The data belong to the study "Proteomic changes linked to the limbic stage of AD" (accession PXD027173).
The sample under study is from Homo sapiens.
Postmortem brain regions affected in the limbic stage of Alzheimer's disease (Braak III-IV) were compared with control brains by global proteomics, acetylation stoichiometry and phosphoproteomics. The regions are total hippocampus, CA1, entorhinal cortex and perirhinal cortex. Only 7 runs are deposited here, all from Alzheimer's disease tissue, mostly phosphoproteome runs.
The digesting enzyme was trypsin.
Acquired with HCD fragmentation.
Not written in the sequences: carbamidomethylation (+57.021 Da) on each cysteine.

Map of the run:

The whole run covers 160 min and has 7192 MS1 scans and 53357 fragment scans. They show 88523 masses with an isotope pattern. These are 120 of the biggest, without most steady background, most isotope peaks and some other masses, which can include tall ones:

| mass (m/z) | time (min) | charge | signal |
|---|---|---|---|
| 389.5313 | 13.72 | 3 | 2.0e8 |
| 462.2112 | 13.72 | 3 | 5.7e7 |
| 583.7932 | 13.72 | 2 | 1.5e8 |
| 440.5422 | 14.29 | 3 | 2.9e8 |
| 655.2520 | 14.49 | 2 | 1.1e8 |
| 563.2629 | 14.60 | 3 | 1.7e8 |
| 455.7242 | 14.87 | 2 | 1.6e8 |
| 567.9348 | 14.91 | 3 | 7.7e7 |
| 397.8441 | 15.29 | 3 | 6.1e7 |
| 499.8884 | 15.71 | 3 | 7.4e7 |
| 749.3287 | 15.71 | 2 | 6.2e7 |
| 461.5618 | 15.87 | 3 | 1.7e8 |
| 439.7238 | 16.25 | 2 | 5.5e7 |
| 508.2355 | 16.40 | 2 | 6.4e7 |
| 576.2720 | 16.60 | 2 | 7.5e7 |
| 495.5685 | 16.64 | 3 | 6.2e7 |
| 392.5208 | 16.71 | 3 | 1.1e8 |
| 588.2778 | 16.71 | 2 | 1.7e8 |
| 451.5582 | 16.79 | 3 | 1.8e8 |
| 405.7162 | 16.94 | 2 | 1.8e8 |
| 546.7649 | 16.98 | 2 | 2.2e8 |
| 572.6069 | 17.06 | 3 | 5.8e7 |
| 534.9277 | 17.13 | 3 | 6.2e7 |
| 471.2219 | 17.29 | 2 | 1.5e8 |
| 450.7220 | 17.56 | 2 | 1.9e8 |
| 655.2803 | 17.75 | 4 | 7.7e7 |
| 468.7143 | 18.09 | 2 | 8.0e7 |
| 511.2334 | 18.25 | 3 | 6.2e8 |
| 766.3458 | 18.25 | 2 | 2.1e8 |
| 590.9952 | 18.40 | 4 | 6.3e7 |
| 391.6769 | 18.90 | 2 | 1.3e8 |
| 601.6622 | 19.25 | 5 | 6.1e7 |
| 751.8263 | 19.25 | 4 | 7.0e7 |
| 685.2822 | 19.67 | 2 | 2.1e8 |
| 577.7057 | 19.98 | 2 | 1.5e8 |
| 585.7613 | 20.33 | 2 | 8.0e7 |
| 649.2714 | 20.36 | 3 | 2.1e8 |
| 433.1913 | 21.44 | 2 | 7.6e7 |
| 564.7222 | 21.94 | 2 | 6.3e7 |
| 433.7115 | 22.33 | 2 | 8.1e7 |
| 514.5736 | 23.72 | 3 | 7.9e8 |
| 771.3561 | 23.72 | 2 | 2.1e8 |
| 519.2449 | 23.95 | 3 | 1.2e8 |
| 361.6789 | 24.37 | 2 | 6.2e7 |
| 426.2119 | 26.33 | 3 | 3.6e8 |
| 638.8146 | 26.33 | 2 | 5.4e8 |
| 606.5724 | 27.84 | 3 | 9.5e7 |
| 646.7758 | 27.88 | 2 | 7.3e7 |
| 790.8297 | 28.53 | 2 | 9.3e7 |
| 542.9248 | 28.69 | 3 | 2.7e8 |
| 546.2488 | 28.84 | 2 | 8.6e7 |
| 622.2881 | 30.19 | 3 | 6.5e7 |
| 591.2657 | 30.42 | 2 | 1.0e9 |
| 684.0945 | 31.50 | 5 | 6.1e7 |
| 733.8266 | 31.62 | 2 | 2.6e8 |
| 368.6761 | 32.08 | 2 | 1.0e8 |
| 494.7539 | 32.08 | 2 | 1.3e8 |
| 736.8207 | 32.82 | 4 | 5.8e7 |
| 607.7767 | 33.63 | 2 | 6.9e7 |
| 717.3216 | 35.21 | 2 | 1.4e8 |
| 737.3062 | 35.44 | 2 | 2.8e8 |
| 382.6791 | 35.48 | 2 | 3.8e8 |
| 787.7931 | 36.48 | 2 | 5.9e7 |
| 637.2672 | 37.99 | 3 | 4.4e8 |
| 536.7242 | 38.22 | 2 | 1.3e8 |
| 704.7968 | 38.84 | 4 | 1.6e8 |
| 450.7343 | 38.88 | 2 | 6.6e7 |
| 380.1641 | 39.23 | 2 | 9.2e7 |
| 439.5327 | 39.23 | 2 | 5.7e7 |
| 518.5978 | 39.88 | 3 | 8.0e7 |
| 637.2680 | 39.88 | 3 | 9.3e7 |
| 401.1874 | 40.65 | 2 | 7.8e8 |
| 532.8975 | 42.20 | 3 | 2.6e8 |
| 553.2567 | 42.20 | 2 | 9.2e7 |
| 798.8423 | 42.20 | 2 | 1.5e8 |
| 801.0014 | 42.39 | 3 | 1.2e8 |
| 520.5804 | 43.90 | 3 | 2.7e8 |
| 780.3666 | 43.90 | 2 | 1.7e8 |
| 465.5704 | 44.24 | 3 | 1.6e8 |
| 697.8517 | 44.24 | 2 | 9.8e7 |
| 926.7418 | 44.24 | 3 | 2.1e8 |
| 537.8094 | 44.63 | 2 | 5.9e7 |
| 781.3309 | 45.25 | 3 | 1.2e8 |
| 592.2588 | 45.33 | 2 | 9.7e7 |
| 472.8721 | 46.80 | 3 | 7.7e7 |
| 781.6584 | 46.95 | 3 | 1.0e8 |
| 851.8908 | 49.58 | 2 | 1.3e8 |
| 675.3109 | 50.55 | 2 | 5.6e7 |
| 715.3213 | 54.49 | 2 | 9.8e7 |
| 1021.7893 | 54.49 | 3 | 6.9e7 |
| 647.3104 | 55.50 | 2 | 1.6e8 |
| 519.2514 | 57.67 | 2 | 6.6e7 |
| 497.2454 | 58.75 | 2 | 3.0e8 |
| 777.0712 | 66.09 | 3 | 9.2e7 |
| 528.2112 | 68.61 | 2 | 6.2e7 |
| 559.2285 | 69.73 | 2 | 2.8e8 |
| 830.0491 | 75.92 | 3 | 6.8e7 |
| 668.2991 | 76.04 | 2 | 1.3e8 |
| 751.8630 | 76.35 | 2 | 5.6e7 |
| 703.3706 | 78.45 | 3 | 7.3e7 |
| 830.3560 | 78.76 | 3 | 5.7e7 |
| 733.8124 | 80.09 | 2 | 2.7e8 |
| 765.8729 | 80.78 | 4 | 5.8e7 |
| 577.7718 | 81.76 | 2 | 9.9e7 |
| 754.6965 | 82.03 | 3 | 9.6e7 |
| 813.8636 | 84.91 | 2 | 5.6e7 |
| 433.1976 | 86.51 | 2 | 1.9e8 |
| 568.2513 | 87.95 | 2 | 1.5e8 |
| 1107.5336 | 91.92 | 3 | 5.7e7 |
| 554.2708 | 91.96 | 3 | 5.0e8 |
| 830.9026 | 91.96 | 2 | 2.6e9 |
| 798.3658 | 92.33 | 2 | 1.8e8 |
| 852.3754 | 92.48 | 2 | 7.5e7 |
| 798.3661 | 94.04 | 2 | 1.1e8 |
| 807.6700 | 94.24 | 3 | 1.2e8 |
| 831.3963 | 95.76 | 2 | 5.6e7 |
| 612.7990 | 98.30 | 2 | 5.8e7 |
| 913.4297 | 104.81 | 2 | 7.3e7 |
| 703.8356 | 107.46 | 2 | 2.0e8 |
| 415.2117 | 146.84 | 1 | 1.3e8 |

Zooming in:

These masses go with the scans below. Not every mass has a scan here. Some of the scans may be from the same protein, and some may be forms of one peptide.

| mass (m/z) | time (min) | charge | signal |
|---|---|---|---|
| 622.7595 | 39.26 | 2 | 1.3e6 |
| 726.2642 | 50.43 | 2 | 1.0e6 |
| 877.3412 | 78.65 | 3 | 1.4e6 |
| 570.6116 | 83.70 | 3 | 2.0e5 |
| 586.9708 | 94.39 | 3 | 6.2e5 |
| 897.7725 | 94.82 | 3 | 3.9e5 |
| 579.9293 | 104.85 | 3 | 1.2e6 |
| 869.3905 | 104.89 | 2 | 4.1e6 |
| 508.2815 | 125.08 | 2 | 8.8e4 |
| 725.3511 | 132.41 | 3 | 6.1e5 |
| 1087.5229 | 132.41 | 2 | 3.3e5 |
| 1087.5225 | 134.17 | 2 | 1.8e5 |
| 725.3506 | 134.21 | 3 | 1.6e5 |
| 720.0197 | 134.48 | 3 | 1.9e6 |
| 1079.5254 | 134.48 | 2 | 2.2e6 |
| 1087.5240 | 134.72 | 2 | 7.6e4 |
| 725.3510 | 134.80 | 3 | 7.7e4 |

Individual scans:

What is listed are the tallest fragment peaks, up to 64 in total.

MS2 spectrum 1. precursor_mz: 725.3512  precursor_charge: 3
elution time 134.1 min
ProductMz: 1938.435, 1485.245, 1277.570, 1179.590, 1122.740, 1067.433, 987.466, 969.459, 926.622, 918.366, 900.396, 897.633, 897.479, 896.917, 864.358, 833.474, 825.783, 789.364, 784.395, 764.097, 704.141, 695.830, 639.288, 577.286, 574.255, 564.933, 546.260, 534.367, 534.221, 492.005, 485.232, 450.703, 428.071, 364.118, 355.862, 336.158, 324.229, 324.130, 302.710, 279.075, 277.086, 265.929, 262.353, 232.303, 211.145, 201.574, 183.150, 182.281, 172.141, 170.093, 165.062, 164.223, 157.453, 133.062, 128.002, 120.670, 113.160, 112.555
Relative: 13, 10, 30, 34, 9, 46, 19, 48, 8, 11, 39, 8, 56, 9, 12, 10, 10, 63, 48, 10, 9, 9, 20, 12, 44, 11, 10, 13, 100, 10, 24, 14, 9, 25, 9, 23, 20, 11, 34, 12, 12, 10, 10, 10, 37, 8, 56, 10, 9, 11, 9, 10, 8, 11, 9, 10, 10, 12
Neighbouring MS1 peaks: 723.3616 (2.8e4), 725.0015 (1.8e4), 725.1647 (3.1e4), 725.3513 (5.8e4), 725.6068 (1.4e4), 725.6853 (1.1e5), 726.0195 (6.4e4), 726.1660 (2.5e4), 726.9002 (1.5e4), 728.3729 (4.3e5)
Proposed peptides:
1. M[Oxidation]ESPIPILPLPT[Phospho]PDAETEK: very likely
Source protein: Septin-5 (SEPTIN5, Q99719)
What each peak is:
m/z 577.286: y5+
m/z 789.364: y7+
m/z 1067.433: y9+
m/z 534.221: y9++
m/z 1277.570: y11+
m/z 639.288: y11++
m/z 695.830: y12++
m/z 277.086: b2+
m/z 364.118: b3+
m/z 574.255: b5+
m/z 784.395: b7+
m/z 897.479: b8+
m/z 969.459: y9-H3PO4+
m/z 485.232: y9-H3PO4++
m/z 1179.590: y11-H3PO4+
m/z 833.474: b8-CH4SO+
m/z 546.260: a5+
m/z 183.150: int PI-CO
m/z 211.145: int PI
m/z 279.075: int PT[Phospho]
m/z 324.229: int IPI
m/z 534.367: int PIPIL

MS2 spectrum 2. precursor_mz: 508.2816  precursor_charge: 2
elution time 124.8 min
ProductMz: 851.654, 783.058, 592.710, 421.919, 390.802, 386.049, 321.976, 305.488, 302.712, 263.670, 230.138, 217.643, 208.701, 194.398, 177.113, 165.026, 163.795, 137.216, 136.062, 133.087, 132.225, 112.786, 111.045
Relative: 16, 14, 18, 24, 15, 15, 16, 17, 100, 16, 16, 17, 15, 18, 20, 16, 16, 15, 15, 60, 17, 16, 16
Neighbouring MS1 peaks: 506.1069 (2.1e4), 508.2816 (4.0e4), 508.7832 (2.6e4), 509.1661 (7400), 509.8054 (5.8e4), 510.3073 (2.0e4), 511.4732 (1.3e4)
Proposed peptides: no reliable match

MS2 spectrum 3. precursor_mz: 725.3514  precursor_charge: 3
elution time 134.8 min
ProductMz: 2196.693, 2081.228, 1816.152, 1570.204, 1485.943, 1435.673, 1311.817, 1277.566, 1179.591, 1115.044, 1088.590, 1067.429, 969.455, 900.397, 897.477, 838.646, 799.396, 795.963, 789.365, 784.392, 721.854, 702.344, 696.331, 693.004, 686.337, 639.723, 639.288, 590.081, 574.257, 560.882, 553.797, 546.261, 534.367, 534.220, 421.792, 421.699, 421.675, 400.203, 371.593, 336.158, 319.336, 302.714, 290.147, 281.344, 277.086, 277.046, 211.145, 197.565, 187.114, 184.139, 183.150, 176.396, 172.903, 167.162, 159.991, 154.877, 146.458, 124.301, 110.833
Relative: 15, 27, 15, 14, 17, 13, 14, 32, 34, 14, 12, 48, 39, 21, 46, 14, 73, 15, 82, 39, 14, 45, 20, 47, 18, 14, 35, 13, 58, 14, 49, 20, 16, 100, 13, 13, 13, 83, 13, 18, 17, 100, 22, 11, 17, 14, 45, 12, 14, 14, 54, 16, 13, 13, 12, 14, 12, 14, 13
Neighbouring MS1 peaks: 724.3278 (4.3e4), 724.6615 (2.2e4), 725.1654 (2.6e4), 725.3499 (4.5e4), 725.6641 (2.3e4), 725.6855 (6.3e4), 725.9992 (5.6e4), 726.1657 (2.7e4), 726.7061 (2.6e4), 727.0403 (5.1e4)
Same precursor as scan 1. The peaks in common include scan 1's b5+, b7+, b8+, y7+, y9+, y9++, y11+ and y11++.
Proposed peptides:
1. M[Oxidation]ESPIPILPLPT[Phospho]PDAETEK: very likely
Source protein: Septin-5 (SEPTIN5, Q99719)
What each peak is:
m/z 789.365: y7+
m/z 1067.429: y9+
m/z 534.220: y9++
m/z 1277.566: y11+
m/z 639.288: y11++
m/z 277.086: b2+
m/z 574.257: b5+
m/z 784.392: b7+
m/z 897.477: b8+
m/z 969.455: y9-H3PO4+
m/z 1179.591: y11-H3PO4+
m/z 546.261: a5+
m/z 534.367: int PIPIL

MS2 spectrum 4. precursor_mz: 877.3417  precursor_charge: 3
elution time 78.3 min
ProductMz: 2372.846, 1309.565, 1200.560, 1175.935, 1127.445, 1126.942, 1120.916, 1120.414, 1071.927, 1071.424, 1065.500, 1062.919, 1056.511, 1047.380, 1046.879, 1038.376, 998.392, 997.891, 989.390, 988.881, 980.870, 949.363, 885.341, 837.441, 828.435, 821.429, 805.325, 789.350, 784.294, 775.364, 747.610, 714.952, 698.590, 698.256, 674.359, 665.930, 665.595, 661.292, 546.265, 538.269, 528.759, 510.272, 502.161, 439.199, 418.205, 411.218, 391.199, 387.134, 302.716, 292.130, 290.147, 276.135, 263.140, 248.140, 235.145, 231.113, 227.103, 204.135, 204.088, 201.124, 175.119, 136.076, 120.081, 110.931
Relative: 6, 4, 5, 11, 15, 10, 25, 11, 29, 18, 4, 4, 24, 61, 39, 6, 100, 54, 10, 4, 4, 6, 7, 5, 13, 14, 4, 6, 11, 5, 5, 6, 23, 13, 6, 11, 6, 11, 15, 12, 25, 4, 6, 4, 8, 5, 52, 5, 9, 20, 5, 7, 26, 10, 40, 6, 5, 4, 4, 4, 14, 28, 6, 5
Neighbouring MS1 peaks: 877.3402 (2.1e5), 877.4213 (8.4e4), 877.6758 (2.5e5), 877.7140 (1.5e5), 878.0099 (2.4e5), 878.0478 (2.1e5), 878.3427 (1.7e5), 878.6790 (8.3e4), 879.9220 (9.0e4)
Proposed peptides:
1. VYQFPECDS[Phospho]DEDEDFKQQDR: near certain
Source protein: Septin-5 (SEPTIN5, Q99719)
What each peak is:
m/z 175.119: y1+
m/z 290.147: y2+
m/z 418.205: y3+
m/z 546.265: y4+
m/z 674.359: y5+
m/z 821.429: y6+
m/z 411.218: y6++
m/z 1065.500: y8+
m/z 1309.565: y10+
m/z 1046.879: y16++
m/z 1120.414: y17++
m/z 263.140: b2+
m/z 391.199: b3+
m/z 538.269: b4+
m/z 949.363: y15-H3PO4++
m/z 997.891: y16-H3PO4++
m/z 1071.424: y17-H3PO4++
m/z 1175.935: y18-NH3++
m/z 235.145: a2+
m/z 510.272: a4+
m/z 227.103: int PE
m/z 248.140: int QF-CO
m/z 276.135: int QF
m/z 292.130: int YQ
m/z 387.134: int PEC
m/z 439.199: int YQF
m/z 502.161: int PECD
m/z 120.081: imm(F)
m/z 136.076: imm(Y)
m/z 998.392: y16-H3PO4++ isotope
m/z 1047.380: y16++ isotope
m/z 1071.927: y17-H3PO4++ isotope
m/z 1120.916: y17++ isotope

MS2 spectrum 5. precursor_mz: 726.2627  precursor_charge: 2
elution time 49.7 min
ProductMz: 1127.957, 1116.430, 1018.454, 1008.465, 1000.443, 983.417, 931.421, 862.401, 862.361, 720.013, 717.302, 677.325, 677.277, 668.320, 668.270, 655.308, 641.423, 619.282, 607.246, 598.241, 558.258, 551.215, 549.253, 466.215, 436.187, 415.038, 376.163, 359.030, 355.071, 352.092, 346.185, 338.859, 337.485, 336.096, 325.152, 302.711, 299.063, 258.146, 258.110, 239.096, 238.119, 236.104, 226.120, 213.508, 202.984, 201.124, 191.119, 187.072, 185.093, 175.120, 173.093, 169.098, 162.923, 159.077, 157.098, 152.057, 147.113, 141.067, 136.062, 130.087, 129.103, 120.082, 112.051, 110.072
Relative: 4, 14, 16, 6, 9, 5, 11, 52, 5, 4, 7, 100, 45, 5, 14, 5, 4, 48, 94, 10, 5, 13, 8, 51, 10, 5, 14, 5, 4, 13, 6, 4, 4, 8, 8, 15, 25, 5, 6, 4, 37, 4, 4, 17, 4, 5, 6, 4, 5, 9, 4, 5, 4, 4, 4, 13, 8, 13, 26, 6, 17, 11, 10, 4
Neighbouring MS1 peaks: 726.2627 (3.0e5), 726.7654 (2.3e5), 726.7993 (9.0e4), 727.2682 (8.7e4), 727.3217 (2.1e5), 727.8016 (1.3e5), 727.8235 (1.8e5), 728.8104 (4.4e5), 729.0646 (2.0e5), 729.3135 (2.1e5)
Proposed peptides:
1. S[Phospho]APSS[Phospho]PTLDCEK: near certain
Source protein: Nuclear distribution protein nudE-like 1 (NDEL1, Q9GZM8)
What each peak is:
m/z 147.113: y1+
m/z 436.187: y3+
m/z 551.215: y4+
m/z 862.401: y7+
m/z 1116.430: y9+
m/z 607.246: y10++
m/z 336.096: b3+
m/z 129.103: y1-H2O+
m/z 130.087: y1-NH3+
m/z 258.146: y2-H2O+
m/z 931.421: y8-H3PO4+
m/z 466.215: y8-H3PO4++
m/z 1018.454: y9-H3PO4+
m/z 558.258: y10-H3PO4++
m/z 598.241: y10-H2O++
m/z 141.067: b2-H3PO4+
m/z 238.119: b3-H3PO4+
m/z 325.152: b4-H3PO4+
m/z 677.277: precursor-H3PO4++
m/z 157.098: int PS-CO
m/z 169.098: int AP
m/z 185.093: int PS
m/z 352.092: int PSS[Phospho]

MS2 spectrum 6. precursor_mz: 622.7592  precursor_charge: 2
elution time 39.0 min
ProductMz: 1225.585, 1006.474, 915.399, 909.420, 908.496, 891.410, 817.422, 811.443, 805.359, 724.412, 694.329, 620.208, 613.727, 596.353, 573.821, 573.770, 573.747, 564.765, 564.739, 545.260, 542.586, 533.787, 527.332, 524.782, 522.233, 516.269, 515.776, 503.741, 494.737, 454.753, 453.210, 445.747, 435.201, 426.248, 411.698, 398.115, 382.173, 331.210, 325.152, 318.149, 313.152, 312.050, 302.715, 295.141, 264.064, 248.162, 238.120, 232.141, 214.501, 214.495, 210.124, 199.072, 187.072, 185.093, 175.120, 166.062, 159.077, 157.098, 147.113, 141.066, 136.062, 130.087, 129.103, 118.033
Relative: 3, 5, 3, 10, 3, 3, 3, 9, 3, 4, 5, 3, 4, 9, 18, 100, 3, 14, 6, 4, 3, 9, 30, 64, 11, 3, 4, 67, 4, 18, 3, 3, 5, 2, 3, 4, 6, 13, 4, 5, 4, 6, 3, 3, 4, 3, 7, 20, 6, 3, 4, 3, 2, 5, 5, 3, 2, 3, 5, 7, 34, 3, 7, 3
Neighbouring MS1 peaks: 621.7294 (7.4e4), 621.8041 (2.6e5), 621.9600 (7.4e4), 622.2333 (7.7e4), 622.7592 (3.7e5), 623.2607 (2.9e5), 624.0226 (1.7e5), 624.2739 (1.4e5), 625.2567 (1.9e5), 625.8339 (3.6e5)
Proposed peptides:
1. GT[Phospho]PSQS[Phospho]PVVGR: near certain
Source protein: Arf-GAP domain and FG repeat-containing protein 1 (AGFG1, P52594)
What each peak is:
m/z 175.120: y1+
m/z 232.141: y2+
m/z 331.210: y3+
m/z 527.332: y5+
m/z 694.329: y6+
m/z 411.698: y7++
m/z 909.420: y8+
m/z 1006.474: y9+
m/z 503.741: y9++
m/z 596.353: y6-H3PO4+
m/z 724.412: y7-H3PO4+
m/z 805.359: y7-NH3+
m/z 811.443: y8-H3PO4+
m/z 891.410: y8-H2O+
m/z 908.496: y9-H3PO4+
m/z 454.753: y9-H3PO4++
m/z 494.737: y9-H2O++
m/z 545.260: y10-H3PO4++
m/z 141.066: b2-H3PO4+
m/z 238.120: b3-H3PO4+
m/z 325.152: b4-H3PO4+
m/z 453.210: b5-H3PO4+
m/z 620.208: b6-H3PO4+
m/z 915.399: b9-H3PO4+
m/z 573.770: precursor-H3PO4++
m/z 129.103: int VG-CO
m/z 157.098: int VG
m/z 185.093: int PS
m/z 295.141: int PSQ-H2O
m/z 313.152: int PSQ

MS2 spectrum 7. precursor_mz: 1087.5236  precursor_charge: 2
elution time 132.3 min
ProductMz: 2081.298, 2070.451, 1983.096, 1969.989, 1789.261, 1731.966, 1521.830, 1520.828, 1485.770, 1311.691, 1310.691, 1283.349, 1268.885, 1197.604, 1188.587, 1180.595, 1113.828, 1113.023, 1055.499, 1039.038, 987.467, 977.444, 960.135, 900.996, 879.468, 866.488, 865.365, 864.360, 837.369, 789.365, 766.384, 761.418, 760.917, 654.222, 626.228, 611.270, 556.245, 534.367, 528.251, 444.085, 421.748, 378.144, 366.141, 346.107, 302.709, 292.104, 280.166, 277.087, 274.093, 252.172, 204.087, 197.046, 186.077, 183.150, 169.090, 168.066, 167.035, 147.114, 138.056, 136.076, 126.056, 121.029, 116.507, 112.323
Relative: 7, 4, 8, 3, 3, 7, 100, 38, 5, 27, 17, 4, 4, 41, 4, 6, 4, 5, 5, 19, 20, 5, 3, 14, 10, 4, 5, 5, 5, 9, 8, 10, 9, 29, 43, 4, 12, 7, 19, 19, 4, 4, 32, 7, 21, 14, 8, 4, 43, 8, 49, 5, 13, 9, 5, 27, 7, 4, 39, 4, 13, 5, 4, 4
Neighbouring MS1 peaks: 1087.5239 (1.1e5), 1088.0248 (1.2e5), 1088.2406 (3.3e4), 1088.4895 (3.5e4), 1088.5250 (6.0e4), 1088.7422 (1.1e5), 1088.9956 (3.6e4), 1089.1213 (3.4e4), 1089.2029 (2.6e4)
Proposed peptides:
1. M[Oxidation]ES[Phospho]PIPILPLPTPDAETEK: very likely
Source protein: Septin-5 (SEPTIN5, Q99719)
What each peak is:
m/z 147.114: y1+
m/z 789.365: y7+
m/z 987.467: y9+
m/z 1197.604: y11+
m/z 1310.691: y12+
m/z 1520.828: y14+
m/z 760.917: y14++
m/z 277.087: b2+
m/z 444.085: b3+
m/z 654.222: b5+
m/z 864.360: b7+
m/z 977.444: b8+
m/z 346.107: b3-H3PO4+
m/z 556.245: b5-H3PO4+
m/z 766.384: b7-H3PO4+
m/z 879.468: b8-H3PO4+
m/z 626.228: a5+
m/z 378.144: int S[Phospho]PI
m/z 534.367: int PIPIL
m/z 611.270: int PTPDAE
m/z 761.418: y14++ isotope
m/z 1311.691: y12+ isotope

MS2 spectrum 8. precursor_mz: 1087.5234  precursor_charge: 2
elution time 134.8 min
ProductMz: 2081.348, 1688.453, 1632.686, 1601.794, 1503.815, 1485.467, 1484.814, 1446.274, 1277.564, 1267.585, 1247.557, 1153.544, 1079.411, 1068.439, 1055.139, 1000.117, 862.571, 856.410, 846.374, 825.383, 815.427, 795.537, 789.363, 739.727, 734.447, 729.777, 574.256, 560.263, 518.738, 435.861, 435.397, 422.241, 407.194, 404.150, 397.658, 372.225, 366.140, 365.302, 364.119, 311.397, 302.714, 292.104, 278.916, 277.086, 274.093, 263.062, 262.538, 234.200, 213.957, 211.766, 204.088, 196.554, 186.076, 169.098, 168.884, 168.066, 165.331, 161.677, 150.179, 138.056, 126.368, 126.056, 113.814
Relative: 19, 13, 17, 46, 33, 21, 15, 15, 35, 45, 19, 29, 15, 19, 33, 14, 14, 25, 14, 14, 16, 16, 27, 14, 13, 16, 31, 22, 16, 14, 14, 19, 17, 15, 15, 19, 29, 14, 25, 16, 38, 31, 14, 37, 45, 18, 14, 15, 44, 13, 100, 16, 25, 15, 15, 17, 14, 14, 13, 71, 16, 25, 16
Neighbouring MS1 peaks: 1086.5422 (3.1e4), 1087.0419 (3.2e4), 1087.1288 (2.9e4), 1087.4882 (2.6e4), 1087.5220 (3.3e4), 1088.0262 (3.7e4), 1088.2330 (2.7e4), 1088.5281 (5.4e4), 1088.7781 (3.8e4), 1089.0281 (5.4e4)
The same neutral mass as scan 3, in a different charge state and at about the same time. The peaks in common include scan 3's b2+, b5+, y7+ and y11+.
Proposed peptides:
1. M[Oxidation]ESPIPILPLPT[Phospho]PDAETEK: very likely
Source protein: Septin-5 (SEPTIN5, Q99719)
What each peak is:
m/z 789.363: y7+
m/z 1277.564: y11+
m/z 277.086: b2+
m/z 364.119: b3+
m/z 574.256: b5+
m/z 560.263: y5-NH3+

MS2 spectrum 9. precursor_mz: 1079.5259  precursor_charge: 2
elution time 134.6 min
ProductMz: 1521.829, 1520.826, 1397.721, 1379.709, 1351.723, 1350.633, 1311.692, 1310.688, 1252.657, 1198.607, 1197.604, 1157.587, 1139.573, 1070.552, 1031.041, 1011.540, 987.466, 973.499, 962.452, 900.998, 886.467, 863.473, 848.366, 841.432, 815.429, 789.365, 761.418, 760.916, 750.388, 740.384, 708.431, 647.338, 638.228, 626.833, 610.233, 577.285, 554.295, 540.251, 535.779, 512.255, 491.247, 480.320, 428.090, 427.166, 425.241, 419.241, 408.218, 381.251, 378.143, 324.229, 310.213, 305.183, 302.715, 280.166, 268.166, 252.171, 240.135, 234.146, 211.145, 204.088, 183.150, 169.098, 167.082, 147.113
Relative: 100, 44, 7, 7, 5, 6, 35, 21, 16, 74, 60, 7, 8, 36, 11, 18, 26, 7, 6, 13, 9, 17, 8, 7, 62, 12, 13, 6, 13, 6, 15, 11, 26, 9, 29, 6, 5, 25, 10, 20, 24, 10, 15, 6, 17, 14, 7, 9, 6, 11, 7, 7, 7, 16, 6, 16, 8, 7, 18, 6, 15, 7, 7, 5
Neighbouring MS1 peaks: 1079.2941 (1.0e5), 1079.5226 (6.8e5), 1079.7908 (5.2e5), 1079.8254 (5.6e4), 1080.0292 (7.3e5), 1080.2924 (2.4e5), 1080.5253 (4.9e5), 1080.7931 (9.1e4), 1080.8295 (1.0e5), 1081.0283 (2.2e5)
Against scan 7, this peptide measures about 16.00 Da lighter. The peaks in common include scan 7's y1+, y7+, y9+, y11+, y12+, y14+ and y14++. Moved by the same mass: scan 7's b3+ to 428.090, b5+ to 638.228, b7+ to 848.366.
Proposed peptides:
1. MES[Phospho]PIPILPLPTPDAETEK: near certain
Source protein: Septin-5 (SEPTIN5, Q99719)
What each peak is:
m/z 147.113: y1+
m/z 577.285: y5+
m/z 789.365: y7+
m/z 987.466: y9+
m/z 1197.604: y11+
m/z 1310.688: y12+
m/z 1520.826: y14+
m/z 760.916: y14++
m/z 428.090: b3+
m/z 638.228: b5+
m/z 848.366: b7+
m/z 647.338: y12-NH3++
m/z 427.166: b4-H3PO4+
m/z 540.251: b5-H3PO4+
m/z 750.388: b7-H3PO4+
m/z 863.473: b8-H3PO4+
m/z 610.233: a5+
m/z 324.229: int IPI
m/z 378.143: int S[Phospho]PI
m/z 1198.607: y11+ isotope

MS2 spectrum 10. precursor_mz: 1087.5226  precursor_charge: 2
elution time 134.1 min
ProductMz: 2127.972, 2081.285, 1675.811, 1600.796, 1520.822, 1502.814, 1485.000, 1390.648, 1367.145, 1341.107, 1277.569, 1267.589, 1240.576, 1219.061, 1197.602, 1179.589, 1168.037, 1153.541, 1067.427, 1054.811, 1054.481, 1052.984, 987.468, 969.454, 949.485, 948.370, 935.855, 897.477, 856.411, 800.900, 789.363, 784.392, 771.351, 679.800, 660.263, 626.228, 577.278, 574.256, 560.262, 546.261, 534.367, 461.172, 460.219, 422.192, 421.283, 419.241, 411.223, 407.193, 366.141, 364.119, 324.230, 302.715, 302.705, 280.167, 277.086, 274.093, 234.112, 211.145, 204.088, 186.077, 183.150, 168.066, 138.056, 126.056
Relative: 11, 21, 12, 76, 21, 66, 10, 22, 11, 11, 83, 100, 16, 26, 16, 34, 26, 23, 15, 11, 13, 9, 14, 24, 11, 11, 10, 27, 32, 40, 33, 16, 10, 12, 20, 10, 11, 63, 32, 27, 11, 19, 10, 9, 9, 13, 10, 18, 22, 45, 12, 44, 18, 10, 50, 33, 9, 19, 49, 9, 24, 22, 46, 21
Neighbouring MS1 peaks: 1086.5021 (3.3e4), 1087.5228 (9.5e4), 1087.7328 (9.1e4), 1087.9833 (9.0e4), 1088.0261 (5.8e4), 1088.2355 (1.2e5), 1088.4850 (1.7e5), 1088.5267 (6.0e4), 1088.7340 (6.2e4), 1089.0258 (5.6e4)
The same neutral mass as scan 1, at another charge and at about the same time. The peaks in common include scan 1's b2+, b3+, b5+, b7+, b8+, y7+, y9+ and y11+.
Proposed peptides:
1. M[Oxidation]ESPIPILPLPT[Phospho]PDAETEK: near certain
Source protein: Septin-5 (SEPTIN5, Q99719)
What each peak is:
m/z 789.363: y7+
m/z 1067.427: y9+
m/z 1277.569: y11+
m/z 1390.648: y12+
m/z 1600.796: y14+
m/z 800.900: y14++
m/z 949.485: y17++
m/z 277.086: b2+
m/z 364.119: b3+
m/z 461.172: b4+
m/z 574.256: b5+
m/z 784.392: b7+
m/z 897.477: b8+
m/z 560.262: y5-NH3+
m/z 771.351: y7-H2O+
m/z 969.454: y9-H3PO4+
m/z 1179.589: y11-H3PO4+
m/z 1502.814: y14-H3PO4+
m/z 546.261: a5+
m/z 183.150: int PI-CO
m/z 211.145: int PI
m/z 324.230: int IPI
m/z 421.283: int PIPI
m/z 534.367: int PIPIL

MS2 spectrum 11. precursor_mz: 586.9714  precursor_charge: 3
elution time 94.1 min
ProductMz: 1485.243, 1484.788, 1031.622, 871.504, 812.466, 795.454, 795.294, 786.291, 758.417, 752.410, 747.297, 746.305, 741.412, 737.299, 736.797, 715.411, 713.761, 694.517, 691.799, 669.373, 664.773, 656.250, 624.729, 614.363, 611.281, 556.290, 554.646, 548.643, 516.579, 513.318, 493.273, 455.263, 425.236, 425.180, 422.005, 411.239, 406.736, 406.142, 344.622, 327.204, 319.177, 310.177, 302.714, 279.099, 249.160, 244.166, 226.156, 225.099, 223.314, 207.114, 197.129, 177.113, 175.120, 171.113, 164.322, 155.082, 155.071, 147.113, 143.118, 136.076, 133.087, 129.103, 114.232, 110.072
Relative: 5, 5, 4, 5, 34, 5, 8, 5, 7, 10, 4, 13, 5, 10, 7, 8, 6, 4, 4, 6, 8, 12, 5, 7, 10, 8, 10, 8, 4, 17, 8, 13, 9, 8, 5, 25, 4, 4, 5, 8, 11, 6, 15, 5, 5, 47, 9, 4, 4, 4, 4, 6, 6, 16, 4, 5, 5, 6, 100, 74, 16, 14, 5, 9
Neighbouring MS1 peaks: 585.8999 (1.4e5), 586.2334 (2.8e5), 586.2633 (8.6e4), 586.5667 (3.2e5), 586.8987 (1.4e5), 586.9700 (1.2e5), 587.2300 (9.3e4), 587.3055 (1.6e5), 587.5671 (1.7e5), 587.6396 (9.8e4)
Proposed peptides:
1. ALHSFIT[Phospho]PPTTPQLR: near certain
Source protein: Kinase suppressor of Ras 1 (KSR1, Q8IVT5)
What each peak is:
m/z 175.120: y1+
m/z 513.318: y4+
m/z 614.363: y5+
m/z 715.411: y6+
m/z 812.466: y7+
m/z 406.736: y7++
m/z 455.263: y8++
m/z 556.290: b5+
m/z 669.373: b6+
m/z 795.454: y14-H3PO4++
m/z 752.410: b7-H3PO4+
m/z 425.236: b8-H3PO4++
m/z 110.072: imm(H)

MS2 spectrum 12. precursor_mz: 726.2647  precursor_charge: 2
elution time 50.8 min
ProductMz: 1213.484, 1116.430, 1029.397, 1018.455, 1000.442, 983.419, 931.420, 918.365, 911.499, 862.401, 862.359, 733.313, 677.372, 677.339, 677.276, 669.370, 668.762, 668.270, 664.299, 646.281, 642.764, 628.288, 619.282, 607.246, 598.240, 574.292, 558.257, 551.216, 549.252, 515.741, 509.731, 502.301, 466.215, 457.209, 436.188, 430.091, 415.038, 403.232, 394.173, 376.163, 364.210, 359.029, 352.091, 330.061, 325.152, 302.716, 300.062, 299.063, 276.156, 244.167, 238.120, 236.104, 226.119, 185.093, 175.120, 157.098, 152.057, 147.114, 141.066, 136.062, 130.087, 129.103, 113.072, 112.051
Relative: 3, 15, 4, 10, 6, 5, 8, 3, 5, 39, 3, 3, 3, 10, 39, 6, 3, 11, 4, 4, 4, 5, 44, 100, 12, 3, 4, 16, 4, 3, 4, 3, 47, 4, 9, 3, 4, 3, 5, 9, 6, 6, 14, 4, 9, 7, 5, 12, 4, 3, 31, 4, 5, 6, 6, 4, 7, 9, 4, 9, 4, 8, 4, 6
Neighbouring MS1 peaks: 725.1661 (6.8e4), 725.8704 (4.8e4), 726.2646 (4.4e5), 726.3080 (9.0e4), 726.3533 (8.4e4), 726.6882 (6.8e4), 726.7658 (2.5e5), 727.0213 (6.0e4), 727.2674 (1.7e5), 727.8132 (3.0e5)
Same precursor as scan 5. Shared peaks include scan 5's y1+, y3+, y4+, y7+, y9+ and y10++.
Proposed peptides:
1. S[Phospho]APSS[Phospho]PTLDCEK: near certain
Source protein: Nuclear distribution protein nudE-like 1 (NDEL1, Q9GZM8)
What each peak is:
m/z 147.114: y1+
m/z 276.156: y2+
m/z 436.188: y3+
m/z 551.216: y4+
m/z 664.299: y5+
m/z 862.401: y7+
m/z 1029.397: y8+
m/z 1116.430: y9+
m/z 1213.484: y10+
m/z 607.246: y10++
m/z 642.764: y11++
m/z 129.103: y1-H2O+
m/z 130.087: y1-NH3+
m/z 931.420: y8-H3PO4+
m/z 466.215: y8-H3PO4++
m/z 1018.455: y9-H3PO4+
m/z 509.731: y9-H3PO4++
m/z 558.257: y10-H3PO4++
m/z 598.240: y10-H2O++
m/z 141.066: b2-H3PO4+
m/z 238.120: b3-H3PO4+
m/z 325.152: b4-H3PO4+
m/z 918.365: b9-H3PO4+
m/z 677.276: precursor-H3PO4++
m/z 157.098: int PS-CO
m/z 185.093: int PS
m/z 352.091: int PSS[Phospho]

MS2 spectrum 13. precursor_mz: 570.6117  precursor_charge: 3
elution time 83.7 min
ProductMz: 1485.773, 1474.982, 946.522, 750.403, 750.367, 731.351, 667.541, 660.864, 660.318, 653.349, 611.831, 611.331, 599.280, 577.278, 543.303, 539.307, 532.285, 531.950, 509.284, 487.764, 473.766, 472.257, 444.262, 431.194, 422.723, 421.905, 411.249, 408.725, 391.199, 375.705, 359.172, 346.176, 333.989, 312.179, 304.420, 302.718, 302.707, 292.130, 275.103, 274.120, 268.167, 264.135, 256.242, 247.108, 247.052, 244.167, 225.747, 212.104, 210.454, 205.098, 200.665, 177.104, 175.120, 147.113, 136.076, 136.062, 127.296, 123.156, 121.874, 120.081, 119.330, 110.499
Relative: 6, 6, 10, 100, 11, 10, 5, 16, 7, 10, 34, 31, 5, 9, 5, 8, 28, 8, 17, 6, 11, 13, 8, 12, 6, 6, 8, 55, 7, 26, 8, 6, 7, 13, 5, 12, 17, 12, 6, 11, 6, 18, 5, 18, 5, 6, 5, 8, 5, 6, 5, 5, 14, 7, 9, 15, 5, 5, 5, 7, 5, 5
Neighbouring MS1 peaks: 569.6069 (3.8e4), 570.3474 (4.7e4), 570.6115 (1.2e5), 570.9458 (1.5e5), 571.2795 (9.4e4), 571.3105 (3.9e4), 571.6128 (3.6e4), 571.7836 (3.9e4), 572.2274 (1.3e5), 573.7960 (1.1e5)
Proposed peptides:
1. QYVGFAT[Phospho]LPNQVHR: near certain
Source protein: Septin-5 (SEPTIN5, Q99719)
What each peak is:
m/z 175.120: y1+
m/z 312.179: y2+
m/z 411.249: y3+
m/z 539.307: y4+
m/z 653.349: y5+
m/z 750.403: y6+
m/z 375.705: y6++
m/z 660.318: y11++
m/z 292.130: b2+
m/z 391.199: b3+
m/z 946.522: y8-H3PO4+
m/z 473.766: y8-H3PO4++
m/z 509.284: y9-H3PO4++
m/z 611.331: y11-H3PO4++
m/z 660.864: y12-H3PO4++
m/z 274.120: b2-H2O+
m/z 275.103: b2-NH3+
m/z 431.194: b4-NH3+
m/z 577.278: b5-H2O+
m/z 264.135: a2+
m/z 177.104: int GF-CO
m/z 205.098: int GF
m/z 212.104: int PN
m/z 120.081: imm(F)
m/z 136.076: imm(Y)
m/z 611.831: y11-H3PO4++ isotope

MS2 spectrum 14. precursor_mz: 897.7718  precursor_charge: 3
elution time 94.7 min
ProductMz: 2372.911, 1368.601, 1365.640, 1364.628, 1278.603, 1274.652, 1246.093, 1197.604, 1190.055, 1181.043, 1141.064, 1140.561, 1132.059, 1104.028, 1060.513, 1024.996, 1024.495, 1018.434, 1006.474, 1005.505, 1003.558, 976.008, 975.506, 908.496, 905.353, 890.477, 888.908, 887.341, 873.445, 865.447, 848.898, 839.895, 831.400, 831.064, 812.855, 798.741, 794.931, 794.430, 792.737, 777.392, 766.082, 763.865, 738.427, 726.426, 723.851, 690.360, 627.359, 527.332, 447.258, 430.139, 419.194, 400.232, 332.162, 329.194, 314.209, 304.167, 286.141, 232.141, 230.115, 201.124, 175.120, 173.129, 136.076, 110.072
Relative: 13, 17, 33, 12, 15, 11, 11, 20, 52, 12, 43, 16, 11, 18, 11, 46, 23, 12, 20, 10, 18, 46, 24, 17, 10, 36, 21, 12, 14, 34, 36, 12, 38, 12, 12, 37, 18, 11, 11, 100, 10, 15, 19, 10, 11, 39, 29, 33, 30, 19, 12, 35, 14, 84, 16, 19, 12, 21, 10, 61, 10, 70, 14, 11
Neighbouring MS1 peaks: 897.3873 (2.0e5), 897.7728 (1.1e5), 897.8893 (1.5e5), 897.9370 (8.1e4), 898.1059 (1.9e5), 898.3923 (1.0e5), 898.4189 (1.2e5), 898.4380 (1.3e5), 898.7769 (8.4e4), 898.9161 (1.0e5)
Against scan 6, the neutral mass is about 1446.79 Da heavier. The peaks in common include scan 6's y1+, y2+, y5+ and y9+.
Proposed peptides:
1. SLLGDSAPTLHLNKGT[Phospho]PSQS[Phospho]PVVGR: likely
2. SLLGDSAPTLHLNKGT[Phospho]PS[Phospho]QSPVVGR: long shot
Localization is not certain.
Source protein: Arf-GAP domain and FG repeat-containing protein 1 (AGFG1, P52594)
What each peak is for the first candidate:
m/z 175.120: y1+
m/z 232.141: y2+
m/z 527.332: y5+
m/z 1006.474: y9+
m/z 1024.495: y18++
m/z 1246.093: y23++
m/z 831.064: y23+++
m/z 201.124: b2+
m/z 314.209: b3+
m/z 1181.043: b22++
m/z 908.496: y9-H3PO4+
m/z 975.506: y18-H3PO4++
m/z 1140.561: y22-H3PO4++
m/z 794.430: b16-H3PO4++
m/z 1132.059: b22-H3PO4++
m/z 173.129: a2+
m/z 286.141: int LGD
m/z 110.072: imm(H)
m/z 794.931: b16-H3PO4++ isotope
m/z 976.008: y18-H3PO4++ isotope
m/z 1024.996: y18++ isotope

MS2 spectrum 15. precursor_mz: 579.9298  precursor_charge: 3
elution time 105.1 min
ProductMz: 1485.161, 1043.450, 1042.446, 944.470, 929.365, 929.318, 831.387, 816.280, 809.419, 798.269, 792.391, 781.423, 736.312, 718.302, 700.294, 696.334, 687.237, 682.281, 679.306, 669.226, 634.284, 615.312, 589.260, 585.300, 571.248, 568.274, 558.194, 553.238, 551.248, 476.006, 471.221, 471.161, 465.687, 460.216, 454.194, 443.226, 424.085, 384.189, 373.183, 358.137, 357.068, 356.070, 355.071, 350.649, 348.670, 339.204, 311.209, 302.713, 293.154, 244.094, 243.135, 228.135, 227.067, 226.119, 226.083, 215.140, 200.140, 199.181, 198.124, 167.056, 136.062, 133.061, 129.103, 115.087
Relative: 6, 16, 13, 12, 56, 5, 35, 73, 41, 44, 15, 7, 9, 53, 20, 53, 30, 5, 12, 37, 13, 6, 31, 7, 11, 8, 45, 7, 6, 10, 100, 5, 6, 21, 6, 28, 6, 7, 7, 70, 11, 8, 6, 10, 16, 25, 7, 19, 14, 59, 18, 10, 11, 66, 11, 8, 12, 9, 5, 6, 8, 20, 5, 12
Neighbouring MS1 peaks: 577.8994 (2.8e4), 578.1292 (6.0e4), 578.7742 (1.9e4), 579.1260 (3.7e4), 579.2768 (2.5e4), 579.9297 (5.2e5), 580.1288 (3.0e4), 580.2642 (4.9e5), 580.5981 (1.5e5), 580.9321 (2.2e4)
Proposed peptides:
1. DQNLPQILEESRS[Phospho]E: near certain
Source protein: Contactin-associated protein 1 (CNTNAP1, P78357)
What each peak is:
m/z 471.161: y3+
m/z 558.194: y4+
m/z 687.237: y5+
m/z 816.280: y6+
m/z 929.365: y7+
m/z 1042.446: y8+
m/z 634.284: y10++
m/z 244.094: b2+
m/z 358.137: b3+
m/z 471.221: b4+
m/z 568.274: b5+
m/z 696.334: b6+
m/z 809.419: b7+
m/z 373.183: y3-H3PO4+
m/z 460.216: y4-H3PO4+
m/z 589.260: y5-H3PO4+
m/z 669.226: y5-H2O+
m/z 718.302: y6-H3PO4+
m/z 798.269: y6-H2O+
m/z 831.387: y7-H3PO4+
m/z 944.470: y8-H3PO4+
m/z 585.300: y10-H3PO4++
m/z 226.083: b2-H2O+
m/z 227.067: b2-NH3+
m/z 454.194: b4-NH3+
m/z 551.248: b5-NH3+
m/z 679.306: b6-NH3+
m/z 792.391: b7-NH3+
m/z 443.226: a4+
m/z 781.423: a7+
m/z 198.124: int PQ-CO
m/z 200.140: int NL-CO
m/z 215.140: int LE-CO
m/z 226.119: int PQ
m/z 228.135: int NL
m/z 243.135: int LE
m/z 339.204: int LPQ
m/z 1043.450: y8+ isotope

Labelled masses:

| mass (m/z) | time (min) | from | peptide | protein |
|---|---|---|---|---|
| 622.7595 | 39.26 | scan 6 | GT[Phospho]PSQS[Phospho]PVVGR | AGFG1 |
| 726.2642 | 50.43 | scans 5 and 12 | S[Phospho]APSS[Phospho]PTLDCEK | NDEL1 |
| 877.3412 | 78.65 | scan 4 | VYQFPECDS[Phospho]DEDEDFKQQDR | SEPTIN5 |
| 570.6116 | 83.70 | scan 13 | QYVGFAT[Phospho]LPNQVHR | SEPTIN5 |
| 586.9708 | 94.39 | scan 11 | ALHSFIT[Phospho]PPTTPQLR | KSR1 |
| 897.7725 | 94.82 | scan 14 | SLLGDSAPTLHLNKGT[Phospho]PSQS[Phospho]PVVGR (site uncertain) | AGFG1 |
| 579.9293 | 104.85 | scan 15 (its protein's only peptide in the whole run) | DQNLPQILEESRS[Phospho]E | CNTNAP1 (rests on one peptide) |
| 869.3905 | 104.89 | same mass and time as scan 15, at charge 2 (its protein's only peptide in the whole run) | DQNLPQILEESRS[Phospho]E | CNTNAP1 (rests on one peptide) |
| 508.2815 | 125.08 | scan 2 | no label | - |
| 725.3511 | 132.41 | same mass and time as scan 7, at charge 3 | M[Oxidation]ES[Phospho]PIPILPLPTPDAETEK | SEPTIN5 |
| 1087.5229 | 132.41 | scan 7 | M[Oxidation]ES[Phospho]PIPILPLPTPDAETEK | SEPTIN5 |
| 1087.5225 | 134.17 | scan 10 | M[Oxidation]ESPIPILPLPT[Phospho]PDAETEK | SEPTIN5 |
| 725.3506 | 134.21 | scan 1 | M[Oxidation]ESPIPILPLPT[Phospho]PDAETEK | SEPTIN5 |
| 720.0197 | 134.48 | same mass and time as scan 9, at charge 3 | MES[Phospho]PIPILPLPTPDAETEK | SEPTIN5 |
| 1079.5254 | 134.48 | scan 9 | MES[Phospho]PIPILPLPTPDAETEK | SEPTIN5 |
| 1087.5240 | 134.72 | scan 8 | M[Oxidation]ESPIPILPLPT[Phospho]PDAETEK | SEPTIN5 |
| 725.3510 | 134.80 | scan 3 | M[Oxidation]ESPIPILPLPT[Phospho]PDAETEK | SEPTIN5 |

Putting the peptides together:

- Scans 1, 3, 4, 7, 8, 9, 10 and 13: 3 peptides of Septin-5 (SEPTIN5, Q99719). These scans cover residues 23-36, 217-236 and 325-343 of its 369 residues.
- Scans 6 and 14: 2 peptides of Arf-GAP domain and FG repeat-containing protein 1 (AGFG1, P52594). These scans cover residues 162-186 of its 562 residues.